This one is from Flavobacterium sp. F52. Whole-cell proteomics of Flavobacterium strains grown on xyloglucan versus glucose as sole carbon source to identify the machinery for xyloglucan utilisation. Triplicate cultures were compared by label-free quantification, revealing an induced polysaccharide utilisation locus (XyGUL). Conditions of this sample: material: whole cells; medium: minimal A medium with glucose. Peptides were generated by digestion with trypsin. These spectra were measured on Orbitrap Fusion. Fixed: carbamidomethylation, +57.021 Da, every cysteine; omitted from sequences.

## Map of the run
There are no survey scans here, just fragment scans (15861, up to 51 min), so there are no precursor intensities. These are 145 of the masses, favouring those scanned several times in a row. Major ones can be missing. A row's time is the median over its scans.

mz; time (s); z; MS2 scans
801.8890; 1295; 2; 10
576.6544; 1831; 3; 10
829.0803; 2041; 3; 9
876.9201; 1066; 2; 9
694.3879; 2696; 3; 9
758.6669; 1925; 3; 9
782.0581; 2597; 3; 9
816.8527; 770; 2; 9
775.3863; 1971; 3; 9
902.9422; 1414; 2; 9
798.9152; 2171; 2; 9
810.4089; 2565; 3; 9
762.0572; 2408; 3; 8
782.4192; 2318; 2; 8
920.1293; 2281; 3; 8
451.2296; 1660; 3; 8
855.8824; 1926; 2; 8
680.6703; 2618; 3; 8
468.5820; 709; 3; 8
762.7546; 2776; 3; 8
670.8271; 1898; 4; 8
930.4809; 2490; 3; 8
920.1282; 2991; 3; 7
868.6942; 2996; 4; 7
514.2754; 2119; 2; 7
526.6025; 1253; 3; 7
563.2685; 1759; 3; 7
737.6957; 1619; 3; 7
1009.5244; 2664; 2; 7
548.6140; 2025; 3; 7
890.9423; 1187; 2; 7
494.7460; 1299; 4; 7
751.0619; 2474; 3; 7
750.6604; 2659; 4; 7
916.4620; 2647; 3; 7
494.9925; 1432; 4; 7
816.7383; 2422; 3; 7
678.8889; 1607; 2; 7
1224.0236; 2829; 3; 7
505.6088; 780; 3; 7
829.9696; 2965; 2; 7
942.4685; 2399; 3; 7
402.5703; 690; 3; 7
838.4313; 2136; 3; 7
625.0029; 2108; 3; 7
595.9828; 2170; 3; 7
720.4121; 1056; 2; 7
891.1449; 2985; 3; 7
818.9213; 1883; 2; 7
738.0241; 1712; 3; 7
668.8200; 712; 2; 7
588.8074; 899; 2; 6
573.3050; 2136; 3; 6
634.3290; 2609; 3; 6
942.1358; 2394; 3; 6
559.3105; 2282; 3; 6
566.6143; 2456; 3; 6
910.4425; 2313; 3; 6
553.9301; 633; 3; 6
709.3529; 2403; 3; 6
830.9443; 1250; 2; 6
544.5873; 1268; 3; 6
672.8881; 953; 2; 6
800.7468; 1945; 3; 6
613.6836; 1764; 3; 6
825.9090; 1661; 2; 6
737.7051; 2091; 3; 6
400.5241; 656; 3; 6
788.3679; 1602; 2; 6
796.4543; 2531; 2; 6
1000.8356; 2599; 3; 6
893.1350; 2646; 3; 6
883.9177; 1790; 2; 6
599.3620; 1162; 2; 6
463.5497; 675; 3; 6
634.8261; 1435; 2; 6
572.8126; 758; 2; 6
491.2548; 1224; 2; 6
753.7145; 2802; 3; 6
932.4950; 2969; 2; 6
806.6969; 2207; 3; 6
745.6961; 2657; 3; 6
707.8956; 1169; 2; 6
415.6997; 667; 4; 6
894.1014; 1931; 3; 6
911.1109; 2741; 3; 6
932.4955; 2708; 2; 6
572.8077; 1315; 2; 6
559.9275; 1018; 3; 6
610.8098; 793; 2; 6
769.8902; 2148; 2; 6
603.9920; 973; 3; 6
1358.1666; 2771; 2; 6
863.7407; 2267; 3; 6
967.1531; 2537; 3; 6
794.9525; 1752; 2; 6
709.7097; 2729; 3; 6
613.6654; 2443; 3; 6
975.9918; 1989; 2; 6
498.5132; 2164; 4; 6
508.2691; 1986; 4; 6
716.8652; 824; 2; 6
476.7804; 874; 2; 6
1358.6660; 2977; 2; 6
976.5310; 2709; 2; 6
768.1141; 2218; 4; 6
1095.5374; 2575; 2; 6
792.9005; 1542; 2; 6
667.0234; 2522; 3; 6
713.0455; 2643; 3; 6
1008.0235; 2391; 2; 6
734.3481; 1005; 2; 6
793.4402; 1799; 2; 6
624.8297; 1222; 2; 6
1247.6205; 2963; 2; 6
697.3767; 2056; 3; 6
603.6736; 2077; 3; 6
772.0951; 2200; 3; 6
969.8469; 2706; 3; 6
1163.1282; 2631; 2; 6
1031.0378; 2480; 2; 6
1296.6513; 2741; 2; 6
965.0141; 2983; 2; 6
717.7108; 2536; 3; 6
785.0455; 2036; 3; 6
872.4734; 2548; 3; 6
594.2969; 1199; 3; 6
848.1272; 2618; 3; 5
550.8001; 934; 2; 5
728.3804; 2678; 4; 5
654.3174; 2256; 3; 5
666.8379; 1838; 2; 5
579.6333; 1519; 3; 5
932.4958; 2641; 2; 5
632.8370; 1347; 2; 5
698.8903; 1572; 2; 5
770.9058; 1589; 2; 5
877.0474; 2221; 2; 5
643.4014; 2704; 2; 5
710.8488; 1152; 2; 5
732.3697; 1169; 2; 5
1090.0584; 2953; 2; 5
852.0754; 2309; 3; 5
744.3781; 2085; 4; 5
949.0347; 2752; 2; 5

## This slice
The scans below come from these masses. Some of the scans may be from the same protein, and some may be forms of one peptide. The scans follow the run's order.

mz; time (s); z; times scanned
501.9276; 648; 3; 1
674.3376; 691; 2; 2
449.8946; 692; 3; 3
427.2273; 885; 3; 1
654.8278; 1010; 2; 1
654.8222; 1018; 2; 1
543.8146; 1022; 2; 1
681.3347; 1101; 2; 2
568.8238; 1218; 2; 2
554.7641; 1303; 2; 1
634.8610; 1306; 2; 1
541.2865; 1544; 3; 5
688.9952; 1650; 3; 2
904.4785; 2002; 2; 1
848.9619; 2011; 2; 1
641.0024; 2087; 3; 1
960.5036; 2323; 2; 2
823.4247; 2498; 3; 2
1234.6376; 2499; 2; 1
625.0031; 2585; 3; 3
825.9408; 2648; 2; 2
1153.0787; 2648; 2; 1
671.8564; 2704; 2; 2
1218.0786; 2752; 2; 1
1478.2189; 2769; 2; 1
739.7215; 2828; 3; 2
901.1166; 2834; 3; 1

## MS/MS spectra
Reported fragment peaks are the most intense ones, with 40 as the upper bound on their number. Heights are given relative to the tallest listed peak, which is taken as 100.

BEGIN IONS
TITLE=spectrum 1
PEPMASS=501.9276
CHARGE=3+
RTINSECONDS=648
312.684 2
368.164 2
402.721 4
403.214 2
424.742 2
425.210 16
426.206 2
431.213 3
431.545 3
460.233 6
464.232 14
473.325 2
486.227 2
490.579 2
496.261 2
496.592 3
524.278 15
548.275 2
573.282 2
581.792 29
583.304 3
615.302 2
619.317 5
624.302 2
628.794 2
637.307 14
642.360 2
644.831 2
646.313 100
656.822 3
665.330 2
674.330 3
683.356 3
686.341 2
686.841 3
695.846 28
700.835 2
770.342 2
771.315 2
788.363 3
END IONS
Suggested sequence: LVEDKDTAETARR
Confidence: confident
From: prephenate dehydratase (NU08_1527, A0A444W042, Flavobacterium anhuiense)
Fragment matches: y11(2+) (646.313), y10(2+) (581.792), y12(2+) (695.846), y9(2+) (524.278), y11-18(2+) (637.307), y12(3+) (464.232), y8(2+) (460.233), y7(2+) (402.721), b12-17(2+) (656.822), y12-18(2+) (686.841), y11(3+) M+1 (431.545), y11(3+) (431.213), b12(2+) (665.330), y10-17(2+) (573.282)

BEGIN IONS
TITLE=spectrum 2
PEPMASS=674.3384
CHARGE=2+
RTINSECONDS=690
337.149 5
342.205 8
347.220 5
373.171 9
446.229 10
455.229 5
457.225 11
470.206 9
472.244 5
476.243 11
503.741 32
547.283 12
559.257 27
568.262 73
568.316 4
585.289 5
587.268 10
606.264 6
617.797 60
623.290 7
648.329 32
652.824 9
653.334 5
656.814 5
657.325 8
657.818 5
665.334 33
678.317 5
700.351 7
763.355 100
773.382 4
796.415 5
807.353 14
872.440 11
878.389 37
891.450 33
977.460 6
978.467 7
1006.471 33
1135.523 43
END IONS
Relative to scan 1, this peptide measures about 156.10 Da lighter. Shifted by that mass, divided by the ion's charge: that scan's y9(2+) to 446.229 (y8(2+) here), y10(2+) to 503.741 (y9(2+) here), y11(2+) to 568.262 (y10(2+) here), y12(2+) to 617.797 (y11(2+) here).
Suggested sequence: LVEDKDTAETAR
Confidence: confident
From: prephenate dehydratase (NU08_1527, A0A444W042, Flavobacterium anhuiense)
Fragment matches: y7 (763.355), y10(2+) (568.262), y11(2+) (617.797), y10 (1135.523), y9 (1006.471), precursor-18(2+) (665.334), y8 (891.450), y9(2+) (503.741), y6 (648.329), y10-18(2+) (559.257), y5 (547.283), y4 (476.243), b8 (872.440), b4 (457.225), y8(2+) (446.229), y7-18(2+) (373.171), b3 (342.205), b6 (700.351)

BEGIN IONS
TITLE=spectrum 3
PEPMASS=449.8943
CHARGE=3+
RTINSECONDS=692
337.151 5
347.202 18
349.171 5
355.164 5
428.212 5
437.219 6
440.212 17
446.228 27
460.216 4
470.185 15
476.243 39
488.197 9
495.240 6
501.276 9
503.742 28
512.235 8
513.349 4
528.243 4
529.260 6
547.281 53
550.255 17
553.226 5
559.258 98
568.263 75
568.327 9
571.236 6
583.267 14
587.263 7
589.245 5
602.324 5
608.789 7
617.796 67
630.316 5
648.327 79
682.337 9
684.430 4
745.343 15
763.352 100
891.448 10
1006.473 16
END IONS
Same neutral mass as scan 2, in a different charge state and at about the same time. The peaks in common include scan 2's y6, y7, y8, y8(2+), y9, y9(2+), y10(2+) and y11(2+).
Suggested sequence: LVEDKDTAETAR
Confidence: confident
From: prephenate dehydratase (NU08_1527, A0A444W042, Flavobacterium anhuiense)
Fragment matches: y7 (763.352), y10-18(2+) (559.258), y6 (648.327), y10(2+) (568.263), y11(2+) (617.796), y5 (547.281), y4 (476.243), y9(2+) (503.742), y8(2+) (446.228), y3 (347.202), y9 (1006.473), y7-18 (745.343), y8 (891.448), EDKD internal (488.197), b6-18 (682.337), y11-18(2+) (608.789), y8-18(2+) (437.219), y6-18 (630.316)

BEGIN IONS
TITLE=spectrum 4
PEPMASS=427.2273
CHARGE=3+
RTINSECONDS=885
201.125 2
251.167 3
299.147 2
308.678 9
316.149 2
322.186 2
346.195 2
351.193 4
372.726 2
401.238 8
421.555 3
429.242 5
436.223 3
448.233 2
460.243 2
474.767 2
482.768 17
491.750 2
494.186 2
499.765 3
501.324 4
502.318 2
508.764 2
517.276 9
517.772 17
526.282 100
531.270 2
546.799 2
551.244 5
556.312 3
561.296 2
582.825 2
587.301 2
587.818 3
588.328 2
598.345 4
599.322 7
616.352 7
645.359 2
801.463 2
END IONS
Suggested sequence: DISYGKDGIRR
Confidence: confident
Fragment matches: y9(2+) (526.282), y9-17(2+) (517.772), y8(2+) (482.768), y9-18(2+) (517.276), y5(2+) (308.678), y7(2+) (401.238), y5 (616.352), y5-17 (599.322), y5-18 (598.345), y4 (501.324), y9(3+) (351.193), y4(2+) (251.167), precursor-17(3+) (421.555), b3 (316.149), a2 (201.125), y7 (801.463), y6(2+) (372.726), y10(2+) (582.825)

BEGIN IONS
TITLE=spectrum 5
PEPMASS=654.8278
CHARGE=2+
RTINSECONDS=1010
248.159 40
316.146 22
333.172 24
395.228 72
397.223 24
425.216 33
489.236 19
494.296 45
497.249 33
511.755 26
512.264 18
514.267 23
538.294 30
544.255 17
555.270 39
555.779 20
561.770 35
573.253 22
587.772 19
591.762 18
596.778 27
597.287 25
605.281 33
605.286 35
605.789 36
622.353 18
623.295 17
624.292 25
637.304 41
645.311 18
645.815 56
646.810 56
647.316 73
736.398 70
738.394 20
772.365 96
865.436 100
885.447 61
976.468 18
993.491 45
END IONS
Suggested sequence: VSEQENQVFTK
Confidence: fairly confident
From: GMP reductase (guaC, A0ABY0LRH6, Flavobacterium anhuiense)
Fragment matches: y7 (865.436), y3 (395.228), y6 (736.398), precursor-18(2+) (645.815), y8 (993.491), y4 (494.296), y2 (248.159), y10(2+) M+1 (605.789), y9(2+) (561.770), y10(2+) (605.286), y8(2+) (497.249), y10-17(2+) (596.778), b3 (316.146), b5 (573.253), y5 (622.353), y8-17 (976.468)

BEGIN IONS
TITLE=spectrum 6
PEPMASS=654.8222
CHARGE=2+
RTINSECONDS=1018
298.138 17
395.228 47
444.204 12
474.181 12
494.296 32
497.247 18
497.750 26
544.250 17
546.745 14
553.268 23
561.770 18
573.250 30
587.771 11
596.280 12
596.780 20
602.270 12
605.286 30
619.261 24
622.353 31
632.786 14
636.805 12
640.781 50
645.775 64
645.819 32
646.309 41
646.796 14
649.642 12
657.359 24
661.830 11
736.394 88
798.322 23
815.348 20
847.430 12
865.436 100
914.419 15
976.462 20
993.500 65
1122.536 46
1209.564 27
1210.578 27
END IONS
The same precursor as scan 5 and at about the same time. The peaks in common include that scan's y4, y5, y6, y7, y8, y8(2+), y9(2+) and y10(2+).
Suggested sequence: VSEQENQVFTK
Confidence: confident
From: GMP reductase (guaC, A0ABY0LRH6, Flavobacterium anhuiense)
Fragment matches: y7 (865.436), y6 (736.394), y8 (993.500), y3 (395.228), y9 (1122.536), precursor-17(2+) (646.309), precursor-18(2+) (645.819), y4 (494.296), y5 (622.353), y10(2+) (605.286), b5 (573.250), y10 M+1 (1210.578), y10 (1209.564), b7-17 (798.322), y9-17(2+) (553.268), y8-17 (976.462), y10-17(2+) (596.780), b7 (815.348), y8(2+) (497.247), y9(2+) (561.770), b3-18 (298.138), b8 (914.419), y10-18(2+) (596.280), SEQE internal (474.181), b4 (444.204), y7-18 (847.430)

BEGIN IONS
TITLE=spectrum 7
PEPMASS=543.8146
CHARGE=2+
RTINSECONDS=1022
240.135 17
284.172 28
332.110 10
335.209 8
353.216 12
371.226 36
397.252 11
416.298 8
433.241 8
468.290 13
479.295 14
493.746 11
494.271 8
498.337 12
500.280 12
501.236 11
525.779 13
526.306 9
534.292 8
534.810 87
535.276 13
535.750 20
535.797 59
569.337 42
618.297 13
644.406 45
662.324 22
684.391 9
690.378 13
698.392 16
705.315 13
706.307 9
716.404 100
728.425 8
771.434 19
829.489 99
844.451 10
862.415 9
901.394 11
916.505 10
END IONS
Suggested sequence: EKLFTAIHK
Confidence: confident
From: GMP reductase (guaC, A0ABY0LRH6, Flavobacterium anhuiense)
Fragment matches: y6 (716.404), y7 (829.489), precursor-18(2+) (534.810), y5 (569.337), b3 (371.226), y2 (284.172), b2-18 (240.135), y6-18 (698.392), y8(2+) (479.295), y4 (468.290), b6 (690.378), b4-18 (500.280), b3-18 (353.216), y3 (397.252), LFTA internal (433.241)

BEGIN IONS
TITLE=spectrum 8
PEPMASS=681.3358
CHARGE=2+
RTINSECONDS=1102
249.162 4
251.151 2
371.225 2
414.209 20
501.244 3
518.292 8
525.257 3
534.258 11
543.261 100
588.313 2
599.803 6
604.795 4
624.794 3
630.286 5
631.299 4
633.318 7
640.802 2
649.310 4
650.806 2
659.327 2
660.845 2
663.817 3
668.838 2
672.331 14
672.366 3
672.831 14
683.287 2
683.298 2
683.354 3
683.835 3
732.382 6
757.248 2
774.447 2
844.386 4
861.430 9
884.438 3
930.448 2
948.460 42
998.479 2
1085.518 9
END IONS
Suggested sequence: YIHSEVDTLER
Confidence: confident
From: UvrABC system protein B (uvrB, A0A444VXT0, Flavobacterium anhuiense)
Fragment matches: y9(2+) (543.261), y8 (948.460), b3 (414.209), precursor-17(2+) (672.831), precursor-18(2+) (672.331), y9-18(2+) (534.258), y7 (861.430), y9 (1085.518), y4 (518.292), y5 (633.318), y10(2+) (599.803), y6 (732.382), b5 (630.286), a2 (249.162), b7 (844.386), b4 (501.244), IH internal (251.151), y8-18 (930.448)

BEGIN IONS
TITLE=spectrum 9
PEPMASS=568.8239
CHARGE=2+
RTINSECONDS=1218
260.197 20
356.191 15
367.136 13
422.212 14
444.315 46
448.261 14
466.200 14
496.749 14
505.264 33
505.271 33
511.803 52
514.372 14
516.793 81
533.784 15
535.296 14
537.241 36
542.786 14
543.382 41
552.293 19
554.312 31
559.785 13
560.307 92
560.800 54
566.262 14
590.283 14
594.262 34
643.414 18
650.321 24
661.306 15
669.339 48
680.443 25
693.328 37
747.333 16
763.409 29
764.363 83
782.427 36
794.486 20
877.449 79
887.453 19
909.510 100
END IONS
Suggested sequence: NLDNHVAIIK
Confidence: confident
From: asparaginase (ansA_2, A0AAC9D115, Flavobacterium anhuiense)
Fragment matches: y8 (909.510), precursor-17(2+) (560.307), b7 (764.363), b8 (877.449), y9(2+) (511.803), y4 (444.315), y5 (543.382), b6 (693.328), b5 (594.262), y6 (680.443), y2 (260.197), y7 (794.486), b7-17 (747.333), DNHV internal (466.200), a5 (566.262), NHVA internal (422.212), DNH internal (367.136)

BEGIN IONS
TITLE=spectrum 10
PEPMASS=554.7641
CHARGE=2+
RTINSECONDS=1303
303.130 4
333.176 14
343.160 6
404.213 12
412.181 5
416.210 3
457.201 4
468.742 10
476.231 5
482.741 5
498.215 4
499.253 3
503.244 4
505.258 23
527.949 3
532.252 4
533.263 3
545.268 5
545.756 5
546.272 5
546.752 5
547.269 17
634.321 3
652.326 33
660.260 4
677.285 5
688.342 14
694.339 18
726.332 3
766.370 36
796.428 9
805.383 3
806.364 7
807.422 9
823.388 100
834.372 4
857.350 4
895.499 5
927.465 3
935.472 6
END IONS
Suggested sequence: GDIGNFTADAK
Confidence: confident
From: Superoxide dismutase [Cu-Zn] (sodC, A0AAC9GJ23, Flavobacterium anhuiense)
Fragment matches: y8 (823.388), y7 (766.370), y6 (652.326), y5 (505.258), y3 (333.176), y4 (404.213), y9(2+) (468.742), y8-17 (806.364), b4 (343.160), precursor-18(2+) (545.756), b5 (457.201), y6-18 (634.321), y8-18 (805.383)

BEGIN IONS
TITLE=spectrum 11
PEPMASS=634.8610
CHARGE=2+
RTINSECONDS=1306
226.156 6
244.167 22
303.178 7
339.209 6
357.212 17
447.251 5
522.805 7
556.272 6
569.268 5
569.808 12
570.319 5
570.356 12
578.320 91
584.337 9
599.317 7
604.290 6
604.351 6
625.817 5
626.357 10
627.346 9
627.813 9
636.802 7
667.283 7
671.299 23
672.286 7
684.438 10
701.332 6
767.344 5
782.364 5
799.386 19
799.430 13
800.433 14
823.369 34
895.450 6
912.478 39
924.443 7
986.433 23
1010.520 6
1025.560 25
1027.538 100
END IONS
Suggested sequence: IKDLNDNVLPK
Confidence: confident
From: CzcA family heavy metal efflux protein (NU08_4313, A0A444VT71, Flavobacterium anhuiense)
Fragment matches: y9 (1027.538), y10(2+) (578.320), b8 (912.478), b9 (1025.560), y2 (244.167), b3 (357.212), y7 (799.430), y10-17(2+) (569.808), y5 (570.356), precursor-17(2+) (626.357), b5 (584.337), y9-17 (1010.520), b8-17 (895.450), y2-18 (226.156)

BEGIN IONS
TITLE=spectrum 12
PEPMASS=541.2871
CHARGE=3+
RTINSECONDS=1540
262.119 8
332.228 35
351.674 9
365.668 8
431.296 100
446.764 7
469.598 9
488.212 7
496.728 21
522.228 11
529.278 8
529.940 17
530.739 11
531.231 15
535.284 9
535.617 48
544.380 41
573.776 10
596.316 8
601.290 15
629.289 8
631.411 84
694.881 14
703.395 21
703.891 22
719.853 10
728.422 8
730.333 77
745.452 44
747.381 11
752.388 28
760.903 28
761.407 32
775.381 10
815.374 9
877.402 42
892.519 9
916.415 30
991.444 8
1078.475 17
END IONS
Suggested sequence: TDDRLEFNSIVGKK
Confidence: confident
Fragment matches: y4 (431.296), y6 (631.411), b6 (730.333), precursor-17(3+) (535.617), y7 (745.452), b7 (877.402), y5 (544.380), y3 (332.228), y13(2+) M+1 (761.407), y13-17(2+) (752.388), y13(2+) (760.903), y12(2+) M+1 (703.891), y12(2+) (703.395), b9 (1078.475), b5 (601.290), b9-17(2+) (531.231), y12-17(2+) (694.881), b9-18(2+) (530.739), precursor-18(3+) (535.284), y8 (892.519), FN internal (262.119), b8 (991.444), b6(2+) (365.668), y7-17 (728.422), b4 (488.212), y8(2+) (446.764)

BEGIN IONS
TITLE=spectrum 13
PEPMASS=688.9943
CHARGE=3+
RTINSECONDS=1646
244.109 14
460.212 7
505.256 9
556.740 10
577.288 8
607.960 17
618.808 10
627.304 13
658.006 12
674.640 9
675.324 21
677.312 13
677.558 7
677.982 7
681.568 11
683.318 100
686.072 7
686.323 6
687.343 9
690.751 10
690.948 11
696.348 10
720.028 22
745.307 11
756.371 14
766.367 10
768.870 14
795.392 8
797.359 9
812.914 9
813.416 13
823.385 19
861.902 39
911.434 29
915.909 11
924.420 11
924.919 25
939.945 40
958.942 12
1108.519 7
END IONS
Compared with scan 10, the neutral mass is about 956.45 Da heavier. Recurring here: scan 10's y5, y7 and y8.
Suggested sequence: WGVGEYHKGDIGNFTADAK
Confidence: confident
From: Superoxide dismutase [Cu-Zn] (sodC, A0AAC9GJ23, Flavobacterium anhuiense)
Fragment matches: precursor-17(3+) (683.318), y18(2+) (939.945), y16(2+) (861.902), y17(2+) (911.434), b17(2+) M+1 (924.919), y8 (823.385), y17(3+) (607.960), y14(2+) (768.870), b2 (244.109), b17(2+) (924.420), b17-17(2+) (915.909), b10-17(2+) (556.740), y12(2+) (618.808), y7 (766.367), y5 (505.256), y13(2+) (687.343), y11 (1108.519)

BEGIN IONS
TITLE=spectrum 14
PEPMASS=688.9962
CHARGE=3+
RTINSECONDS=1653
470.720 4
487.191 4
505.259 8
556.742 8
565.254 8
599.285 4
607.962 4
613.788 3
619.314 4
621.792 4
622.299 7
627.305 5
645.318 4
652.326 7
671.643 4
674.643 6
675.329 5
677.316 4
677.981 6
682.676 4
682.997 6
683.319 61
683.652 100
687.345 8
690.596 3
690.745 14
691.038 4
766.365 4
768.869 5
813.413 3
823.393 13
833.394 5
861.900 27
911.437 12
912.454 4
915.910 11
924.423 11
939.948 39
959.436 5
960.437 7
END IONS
The same precursor as scan 13 and at about the same time. Shared peaks include scan 13's y7, y8, y13(2+), y14(2+), y16(2+), y17(2+), y17(3+) and y18(2+).
Suggested sequence: WGVGEYHKGDIGNFTADAK
Confidence: confident
From: Superoxide dismutase [Cu-Zn] (sodC, A0AAC9GJ23, Flavobacterium anhuiense)
Fragment matches: precursor-17(3+) M+1 (683.652), precursor-17(3+) (683.319), y18(2+) (939.948), y16(2+) (861.900), y8 (823.393), y17(2+) (911.437), b17(2+) (924.423), b17-17(2+) (915.910), y13(2+) (687.345), y5 (505.259), b10-17(2+) (556.742), b10(2+) (565.254), y6 (652.326), b11(2+) M+1 (622.299), precursor-18(3+) (682.997), y14(2+) (768.869), y15(2+) (833.394), y17(3+) (607.962), b11(2+) (621.792), y7 (766.365), b8-17(2+) (470.720), GEYH internal (487.191)

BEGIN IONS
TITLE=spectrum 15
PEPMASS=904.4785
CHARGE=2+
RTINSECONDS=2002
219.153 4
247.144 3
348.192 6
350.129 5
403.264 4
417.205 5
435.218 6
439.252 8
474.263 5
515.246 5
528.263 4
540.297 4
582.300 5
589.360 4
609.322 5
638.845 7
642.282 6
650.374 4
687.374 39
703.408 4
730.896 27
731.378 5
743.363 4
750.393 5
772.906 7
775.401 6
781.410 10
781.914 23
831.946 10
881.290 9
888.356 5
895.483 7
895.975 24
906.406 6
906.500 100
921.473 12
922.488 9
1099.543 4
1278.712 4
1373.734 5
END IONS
Suggested sequence: FVTSPIEIAM[Oxidation]NSVQKK
Confidence: confident
From: CzcA family heavy metal efflux protein (NU08_4313, A0A444VT71, Flavobacterium anhuiense)
Fragment matches: y12(2+) (687.374), y13(2+) (730.896), precursor-17(2+) (895.975), y8 (921.473), y14(2+) (781.410), precursor-18(2+) (895.483), y11(2+) (638.845), y14-17(2+) (772.906), b4 (435.218), b3 (348.192), b4-18 (417.205), y10(2+) (582.300), y12 (1373.734), y3 (403.264), a2 (219.153), y6 (703.408), y5 (589.360), b2 (247.144)

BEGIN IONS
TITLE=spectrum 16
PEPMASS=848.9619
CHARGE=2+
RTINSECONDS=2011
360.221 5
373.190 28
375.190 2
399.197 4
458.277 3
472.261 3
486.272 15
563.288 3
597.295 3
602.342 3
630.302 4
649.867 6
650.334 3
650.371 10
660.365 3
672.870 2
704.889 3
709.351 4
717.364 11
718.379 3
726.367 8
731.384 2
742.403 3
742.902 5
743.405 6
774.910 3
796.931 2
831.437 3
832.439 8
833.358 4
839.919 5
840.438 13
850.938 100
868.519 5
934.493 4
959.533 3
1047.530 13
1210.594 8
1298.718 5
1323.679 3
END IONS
Suggested sequence: NVGQPEISVILDREK
Confidence: fairly confident
From: CzcA family heavy metal efflux protein (NU08_4313, A0A444VT71, Flavobacterium anhuiense)
Fragment matches: precursor-17(2+) (840.438), y11(2+) (649.867), y11 (1298.718), b4 (399.197), y5 (660.365), y8 (959.533), y12-18(2+) (704.889), y13(2+) (742.403)

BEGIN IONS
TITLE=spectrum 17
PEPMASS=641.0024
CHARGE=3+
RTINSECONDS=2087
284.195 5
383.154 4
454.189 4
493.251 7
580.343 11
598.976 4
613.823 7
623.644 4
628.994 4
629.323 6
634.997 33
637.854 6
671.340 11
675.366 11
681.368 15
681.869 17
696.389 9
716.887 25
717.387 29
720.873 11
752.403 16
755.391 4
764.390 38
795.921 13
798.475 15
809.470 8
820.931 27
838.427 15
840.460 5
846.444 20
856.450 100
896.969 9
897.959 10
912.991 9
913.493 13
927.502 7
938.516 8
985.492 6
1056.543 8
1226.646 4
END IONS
Suggested sequence: QTTSAASDVFMARPILGR
Confidence: fairly confident
Fragment matches: precursor-18(3+) (634.997), y13(2+) M+1 (717.387), y13(2+) (716.887), y16(2+) (846.444), y12(2+) M+1 (681.869), y14(2+) (752.403), y12(2+) (681.368), y15(2+) (795.921), y10(2+) (580.343), y17(2+) (896.969), y11(2+) (637.854), ILG internal (284.195)
Likely also present: KPLIEDIEFYEDKGVK/3 at m/z 641.67, with y6 (675.366), b6 (696.389), b7 (809.470), y7 (838.427), b8 (938.516), y8 (985.492)

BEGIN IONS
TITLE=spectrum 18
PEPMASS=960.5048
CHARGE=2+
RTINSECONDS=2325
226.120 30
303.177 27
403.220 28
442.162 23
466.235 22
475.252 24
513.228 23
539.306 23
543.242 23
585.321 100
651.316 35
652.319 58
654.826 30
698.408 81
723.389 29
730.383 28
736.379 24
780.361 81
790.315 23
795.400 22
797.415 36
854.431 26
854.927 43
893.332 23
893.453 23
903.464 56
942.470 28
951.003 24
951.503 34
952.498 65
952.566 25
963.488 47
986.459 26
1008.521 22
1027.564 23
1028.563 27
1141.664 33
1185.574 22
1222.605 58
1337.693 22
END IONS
Suggested sequence: IIDKEISDLIEGQYQR
Confidence: fairly confident
From: ATP-dependent zinc metalloprotease FtsH (ftsH_1, A0AAC9GHK0, Flavobacterium anhuiense)
Fragment matches: y6 (780.361), y5 (651.316), precursor-18(2+) (951.503), y2 (303.177), b9 M+1 (1028.563), y7 (893.453), b9 (1027.564), y3 (466.235)

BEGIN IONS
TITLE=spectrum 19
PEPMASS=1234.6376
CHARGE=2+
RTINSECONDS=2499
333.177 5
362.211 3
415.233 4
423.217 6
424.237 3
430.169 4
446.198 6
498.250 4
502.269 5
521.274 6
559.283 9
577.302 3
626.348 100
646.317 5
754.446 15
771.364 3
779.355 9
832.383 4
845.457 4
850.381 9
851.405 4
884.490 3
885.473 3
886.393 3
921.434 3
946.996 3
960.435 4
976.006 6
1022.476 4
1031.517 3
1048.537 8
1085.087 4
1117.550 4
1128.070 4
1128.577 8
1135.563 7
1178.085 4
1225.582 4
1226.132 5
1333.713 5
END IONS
Suggested sequence: ITSAFGSDAATIGVFFEKPPVEGK
Confidence: fairly confident
Fragment matches: y6 (626.348), y7 (754.446), b8 (779.355), b9 (850.381), b6-18 (559.283), y20(2+) (1048.537), b12 (1135.563), y12 (1333.713), b7-18 (646.317), precursor-17(2+) (1226.132), y3 (333.177), b5-18 (502.269), b9-18 (832.383), y16(2+) (845.457), y23(2+) (1178.085), b11 (1022.476), b12-18 (1117.550), b10 (921.434), b6 (577.302)

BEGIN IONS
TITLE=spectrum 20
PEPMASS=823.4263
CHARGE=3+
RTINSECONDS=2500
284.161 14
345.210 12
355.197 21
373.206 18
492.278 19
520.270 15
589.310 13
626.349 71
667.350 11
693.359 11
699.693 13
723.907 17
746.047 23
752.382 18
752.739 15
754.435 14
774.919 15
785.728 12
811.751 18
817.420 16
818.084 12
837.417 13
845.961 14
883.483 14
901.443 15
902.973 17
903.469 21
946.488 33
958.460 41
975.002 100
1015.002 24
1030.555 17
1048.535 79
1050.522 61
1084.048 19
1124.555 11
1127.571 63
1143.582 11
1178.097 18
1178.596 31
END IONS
The same neutral mass as scan 19, in a different charge state and at about the same time. Recurring here: scan 19's y6, y7, y20(2+) and y23(2+).
Suggested sequence: ITSAFGSDAATIGVFFEKPPVEGK
Confidence: confident
Fragment matches: y19(2+) (975.002), y20(2+) (1048.535), y6 (626.349), y22(2+) (1127.571), y18(2+) (946.488), y23(2+) M+1 (1178.596), b4-18 (355.197), y17(2+) M+1 (903.469), a5 (492.278), y21(2+) (1084.048), b4 (373.206), y23(2+) (1178.097), y9 (1030.555), y17(2+) (902.973), y13(2+) (723.907), precursor-18(3+) (817.420), b5 (520.270), b3-18 (284.161), y8 (883.483), y7 (754.435), y10(2+) (589.310), y23(3+) (785.728), a4 (345.210), y12(2+) (667.350), b22-17(2+) (1124.555)

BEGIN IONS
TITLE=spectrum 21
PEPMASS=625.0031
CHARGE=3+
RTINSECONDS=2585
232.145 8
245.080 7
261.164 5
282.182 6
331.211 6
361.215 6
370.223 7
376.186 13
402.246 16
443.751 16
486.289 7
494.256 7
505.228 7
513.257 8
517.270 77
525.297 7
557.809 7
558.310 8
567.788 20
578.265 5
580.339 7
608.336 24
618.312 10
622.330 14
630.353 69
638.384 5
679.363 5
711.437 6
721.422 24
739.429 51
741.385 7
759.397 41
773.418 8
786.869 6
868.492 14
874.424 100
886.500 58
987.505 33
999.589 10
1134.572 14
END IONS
Suggested sequence: EKSPAIIFIDEIDAVGR
Confidence: confident
From: ATP-dependent zinc metalloprotease FtsH (ftsH_1, A0AAC9GHK0, Flavobacterium anhuiense)
Fragment matches: y8 (874.424), y5 (517.270), y6 (630.353), b8 (886.500), b7 (739.429), y7 (759.397), y9 (987.505), b7-18 (721.422), b6-18 (608.336), y10(2+) (567.788), y4 (402.246), b8(2+) (443.751), b8-18 (868.492), b11(2+) (622.330), y10 (1134.572), FID internal (376.186), b9 (999.589), b5 (513.257), y2 (232.145), b10(2+) M+1 (558.310), FIDE internal (505.228), y9(2+) (494.256), b7(2+) (370.223), b10(2+) (557.809), y7-18 (741.385), y3 (331.211), b7-18(2+) (361.215), a7 (711.437), PAI internal (282.182)

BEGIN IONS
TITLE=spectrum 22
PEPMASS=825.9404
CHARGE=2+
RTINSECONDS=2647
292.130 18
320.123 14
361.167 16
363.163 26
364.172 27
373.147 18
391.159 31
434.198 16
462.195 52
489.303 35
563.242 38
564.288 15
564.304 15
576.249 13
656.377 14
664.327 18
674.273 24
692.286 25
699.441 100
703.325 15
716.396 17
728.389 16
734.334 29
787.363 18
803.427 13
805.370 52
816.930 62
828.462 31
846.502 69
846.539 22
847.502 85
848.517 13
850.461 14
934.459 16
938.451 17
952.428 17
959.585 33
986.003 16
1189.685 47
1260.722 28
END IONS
Suggested sequence: no reliable match

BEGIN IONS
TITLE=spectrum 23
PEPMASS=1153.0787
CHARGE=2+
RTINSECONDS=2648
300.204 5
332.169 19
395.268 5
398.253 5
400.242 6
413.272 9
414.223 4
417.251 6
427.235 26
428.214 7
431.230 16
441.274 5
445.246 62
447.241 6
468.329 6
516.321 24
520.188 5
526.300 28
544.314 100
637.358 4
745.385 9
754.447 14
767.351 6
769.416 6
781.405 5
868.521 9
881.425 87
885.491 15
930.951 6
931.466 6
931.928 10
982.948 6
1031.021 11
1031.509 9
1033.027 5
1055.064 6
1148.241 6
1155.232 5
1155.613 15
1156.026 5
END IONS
Suggested sequence: MLSIVPLMN[Deamidated]GGGLFETGAGGSAPK
Confidence: tentative
From: Isocitrate dehydrogenase [NADP] (SAMN02927916_1731, A0ABY0LKU1, Flavobacterium anhuiense), if the peptide is right
Fragment matches: b5 (544.314), y19(2+) (881.425), b4 (445.246), b5-18 (526.300), b4-18 (427.235), a5 (516.321), b3 (332.169), b8 (885.491), b7 (754.447), y22(2+) (1031.021), y9 (745.385), LSIV internal (413.272), y17-18(2+) (767.351), y20(2+) (930.951), a4 (417.251)

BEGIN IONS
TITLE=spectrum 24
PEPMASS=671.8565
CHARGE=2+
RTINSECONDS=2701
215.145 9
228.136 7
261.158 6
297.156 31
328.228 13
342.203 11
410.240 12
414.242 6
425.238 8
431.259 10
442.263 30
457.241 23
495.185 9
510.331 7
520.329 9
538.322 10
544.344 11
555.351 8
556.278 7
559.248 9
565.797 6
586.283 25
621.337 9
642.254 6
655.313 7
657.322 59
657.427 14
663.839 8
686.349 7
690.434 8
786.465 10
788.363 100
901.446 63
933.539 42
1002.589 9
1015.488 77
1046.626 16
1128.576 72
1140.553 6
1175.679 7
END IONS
Suggested sequence: TLLNIMAEYFK
Confidence: confident
From: prephenate dehydratase (NU08_1527, A0A444W042, Flavobacterium anhuiense)
Fragment matches: y6 (788.363), y8 (1015.488), y9 (1128.576), y7 (901.446), y5 (657.322), b4 (442.263), y4 (586.283), y3 (457.241), b3 (328.228), b5-17 (538.322), y10(2+) (621.337), b5 (555.351), b4-17 (425.238), y9-17(2+) (556.278)

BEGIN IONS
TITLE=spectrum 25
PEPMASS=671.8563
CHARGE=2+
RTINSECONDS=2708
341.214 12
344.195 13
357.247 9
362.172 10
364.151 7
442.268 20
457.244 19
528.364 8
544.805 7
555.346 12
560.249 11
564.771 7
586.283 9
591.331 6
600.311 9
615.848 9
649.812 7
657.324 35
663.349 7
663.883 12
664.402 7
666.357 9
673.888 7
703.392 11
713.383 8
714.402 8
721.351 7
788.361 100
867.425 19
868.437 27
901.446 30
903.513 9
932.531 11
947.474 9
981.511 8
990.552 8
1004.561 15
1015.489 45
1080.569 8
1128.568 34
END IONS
Same precursor as scan 24 and at about the same time. The peaks in common include that scan's b5, y3, y4, y5, y6, y7, y8 and y9.
Suggested sequence: TLLNIMAEYFK
Confidence: confident
From: prephenate dehydratase (NU08_1527, A0A444W042, Flavobacterium anhuiense)
Fragment matches: y6 (788.361), y8 (1015.489), y5 (657.324), y9 (1128.568), y7 (901.446), b4 (442.268), y3 (457.244), b5 (555.346), y4 (586.283), precursor-17(2+) (663.349), AEY internal (364.151)

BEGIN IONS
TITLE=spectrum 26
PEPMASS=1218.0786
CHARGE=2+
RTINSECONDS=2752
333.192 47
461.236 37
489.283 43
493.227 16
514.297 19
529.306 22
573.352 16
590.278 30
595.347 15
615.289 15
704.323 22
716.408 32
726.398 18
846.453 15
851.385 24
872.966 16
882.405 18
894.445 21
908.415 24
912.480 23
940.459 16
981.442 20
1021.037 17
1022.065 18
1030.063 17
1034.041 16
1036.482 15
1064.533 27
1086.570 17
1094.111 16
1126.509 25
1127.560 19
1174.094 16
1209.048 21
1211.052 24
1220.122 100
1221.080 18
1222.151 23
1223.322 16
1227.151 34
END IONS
Suggested sequence: AFLEEGGFGAFTDTFENLGVWK
Confidence: fairly confident
From: a variant or close relative of L-arabinose isomerase (araA, A0A444W2N1, Flavobacterium anhuiense)
Fragment matches: y2 (333.192), y4 (489.283), b4 (461.236), y6 (716.408), b5 (590.278), b11 (1126.509), b8 (851.385), b9 (908.415), b7 (704.323)

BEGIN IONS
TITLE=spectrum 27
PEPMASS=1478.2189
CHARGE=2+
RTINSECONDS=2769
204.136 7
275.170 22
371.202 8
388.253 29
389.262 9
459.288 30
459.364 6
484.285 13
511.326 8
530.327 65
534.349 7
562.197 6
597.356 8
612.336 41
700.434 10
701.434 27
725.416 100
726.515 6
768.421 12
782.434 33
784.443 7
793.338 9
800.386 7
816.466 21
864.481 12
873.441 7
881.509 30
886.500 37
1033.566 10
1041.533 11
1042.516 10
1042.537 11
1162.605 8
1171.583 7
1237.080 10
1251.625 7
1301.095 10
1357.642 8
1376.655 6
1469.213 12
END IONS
Suggested sequence: unassigned
Several fragments fit a peptide of similar m/z: LQLEQLGVCEFMEQSEFADGIAALAGK/2 at m/z 1477.72, with y2 (204.136), y3 (275.170), y4 (388.253), y6 (530.327), b5 (612.336), y8 (700.434), b6 (725.416), b8 (881.509), y10 (886.500), y11 (1033.566), b9 (1041.533), y12 (1162.605)

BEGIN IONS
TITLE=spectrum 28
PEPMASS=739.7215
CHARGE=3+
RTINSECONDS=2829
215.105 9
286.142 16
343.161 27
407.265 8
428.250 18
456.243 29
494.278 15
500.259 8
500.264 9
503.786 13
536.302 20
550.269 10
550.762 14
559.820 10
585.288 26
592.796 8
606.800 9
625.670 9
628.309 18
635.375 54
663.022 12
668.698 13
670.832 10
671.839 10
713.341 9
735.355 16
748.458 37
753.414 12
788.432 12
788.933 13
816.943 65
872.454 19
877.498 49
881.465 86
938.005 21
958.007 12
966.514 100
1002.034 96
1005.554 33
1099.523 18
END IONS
Suggested sequence: DVAGLEGAKEEIQEIVEFLK
Confidence: confident
From: ATP-dependent zinc metalloprotease FtsH (ftsH_1, A0AAC9GHK0, Flavobacterium anhuiense)
Fragment matches: y17(2+) (966.514), y18(2+) (1002.034), y15(2+) (881.465), y14(2+) (816.943), y5 (635.375), y7 (877.498), y6 (748.458), y8 (1005.554), b5 (456.243), b4 (343.161), b6 (585.288), y16(2+) (938.005), y4 (536.302), y15-18(2+) (872.454), a5 (428.250), b11 (1099.523), b14(2+) (735.355), b3 (286.142), y8-18(2+) (494.278), y13(2+) M+1 (788.933), y13(2+) (788.432), y17-17(2+) (958.007), b13(2+) (670.832), b11(2+) (550.269), y9(2+) (559.820), b2 (215.105), b8 (713.341), b12(2+) (606.800), y3 (407.265)

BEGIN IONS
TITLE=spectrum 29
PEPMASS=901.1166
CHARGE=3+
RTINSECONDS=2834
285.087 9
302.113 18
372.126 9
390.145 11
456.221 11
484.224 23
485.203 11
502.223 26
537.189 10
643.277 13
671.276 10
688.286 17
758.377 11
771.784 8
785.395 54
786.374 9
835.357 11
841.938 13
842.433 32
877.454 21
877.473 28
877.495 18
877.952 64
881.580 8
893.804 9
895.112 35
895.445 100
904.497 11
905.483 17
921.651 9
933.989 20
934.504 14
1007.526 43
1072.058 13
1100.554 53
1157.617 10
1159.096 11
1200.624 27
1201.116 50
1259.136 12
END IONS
Suggested sequence: WDSLGEFLALGASLEHLGQTLDNSK
Confidence: fairly confident
From: Isocitrate dehydrogenase [NADP] (SAMN02927916_1731, A0ABY0LKU1, Flavobacterium anhuiense)
Fragment matches: precursor-17(3+) (895.445), y15(2+) (785.395), y21(2+) (1100.554), y23(2+) M+1 (1201.116), y19(2+) (1007.526), precursor-18(3+) (895.112), y23(2+) (1200.624), b4 (502.223), b4-18 (484.224), y17(2+) (877.454), y18(2+) (933.989), b2 (302.113), b6 (688.286), y16(2+) (841.938), y20(2+) (1072.058), b7 (835.357)

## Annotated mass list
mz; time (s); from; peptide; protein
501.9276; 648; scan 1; LVEDKDTAETARR; prephenate dehydratase (A0A444W042)
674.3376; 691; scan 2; LVEDKDTAETAR; prephenate dehydratase (A0A444W042)
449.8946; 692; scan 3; LVEDKDTAETAR; prephenate dehydratase (A0A444W042)
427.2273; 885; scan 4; DISYGKDGIRR; -
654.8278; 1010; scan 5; VSEQENQVFTK; guaC
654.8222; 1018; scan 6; VSEQENQVFTK; guaC
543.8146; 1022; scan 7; EKLFTAIHK; guaC
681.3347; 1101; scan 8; YIHSEVDTLER; uvrB
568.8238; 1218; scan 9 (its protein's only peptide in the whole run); NLDNHVAIIK; asparaginase (A0AAC9D115) (rests on one peptide)
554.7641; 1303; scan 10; GDIGNFTADAK; sodC
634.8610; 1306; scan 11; IKDLNDNVLPK; CzcA family heavy metal efflux protein (A0A444VT71)
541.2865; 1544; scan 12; TDDRLEFNSIVGKK; -
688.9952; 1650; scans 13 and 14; WGVGEYHKGDIGNFTADAK; sodC
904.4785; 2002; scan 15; FVTSPIEIAM[Oxidation]NSVQKK; CzcA family heavy metal efflux protein (A0A444VT71)
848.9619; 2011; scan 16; NVGQPEISVILDREK; CzcA family heavy metal efflux protein (A0A444VT71)
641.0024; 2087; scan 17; QTTSAASDVFMARPILGR; -
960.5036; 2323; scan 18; IIDKEISDLIEGQYQR; ATP-dependent zinc metalloprotease FtsH (A0AAC9GHK0)
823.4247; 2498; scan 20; ITSAFGSDAATIGVFFEKPPVEGK; -
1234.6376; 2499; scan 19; ITSAFGSDAATIGVFFEKPPVEGK; -
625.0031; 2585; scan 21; EKSPAIIFIDEIDAVGR; ATP-dependent zinc metalloprotease FtsH (A0AAC9GHK0)
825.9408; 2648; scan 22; unknown; -
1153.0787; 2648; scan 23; MLSIVPLMN[Deamidated]GGGLFETGAGGSAPK (only a guess); Isocitrate dehydrogenase [NADP] (A0ABY0LKU1), if the peptide is right
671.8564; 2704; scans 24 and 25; TLLNIMAEYFK; prephenate dehydratase (A0A444W042)
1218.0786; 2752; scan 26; AFLEEGGFGAFTDTFENLGVWK; a variant or close relative of araA
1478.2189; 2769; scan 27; unknown; -
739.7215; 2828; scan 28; DVAGLEGAKEEIQEIVEFLK; ATP-dependent zinc metalloprotease FtsH (A0AAC9GHK0)
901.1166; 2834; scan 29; WDSLGEFLALGASLEHLGQTLDNSK; Isocitrate dehydrogenase [NADP] (A0ABY0LKU1)

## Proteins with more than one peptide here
- Scans 1, 2, 3, 24 and 25: 3 peptides of prephenate dehydratase (NU08_1527, A0A444W042, Flavobacterium anhuiense). These scans cover residues 124-136 and 255-265 of its 279 residues.
- Scans 5, 6 and 7: 2 peptides of GMP reductase (guaC, A0ABY0LRH6, Flavobacterium anhuiense). These scans cover residues 69-77 and 336-346 of its 346 residues.
- Scans 10, 13 and 14: 2 peptides of Superoxide dismutase [Cu-Zn] (sodC, A0AAC9GJ23, Flavobacterium anhuiense). These scans cover residues 101-119 of its 175 residues.
- Scans 11, 15 and 16: 3 peptides of CzcA family heavy metal efflux protein (NU08_4313, A0A444VT71, Flavobacterium anhuiense). These scans cover residues 67-82, 306-316 and 715-729 of its 1032 residues.
- Scans 18, 21 and 28: 3 peptides of ATP-dependent zinc metalloprotease FtsH (ftsH_1, A0AAC9GHK0, Flavobacterium anhuiense). These scans cover residues 193-212, 282-298 and 578-593 of its 641 residues.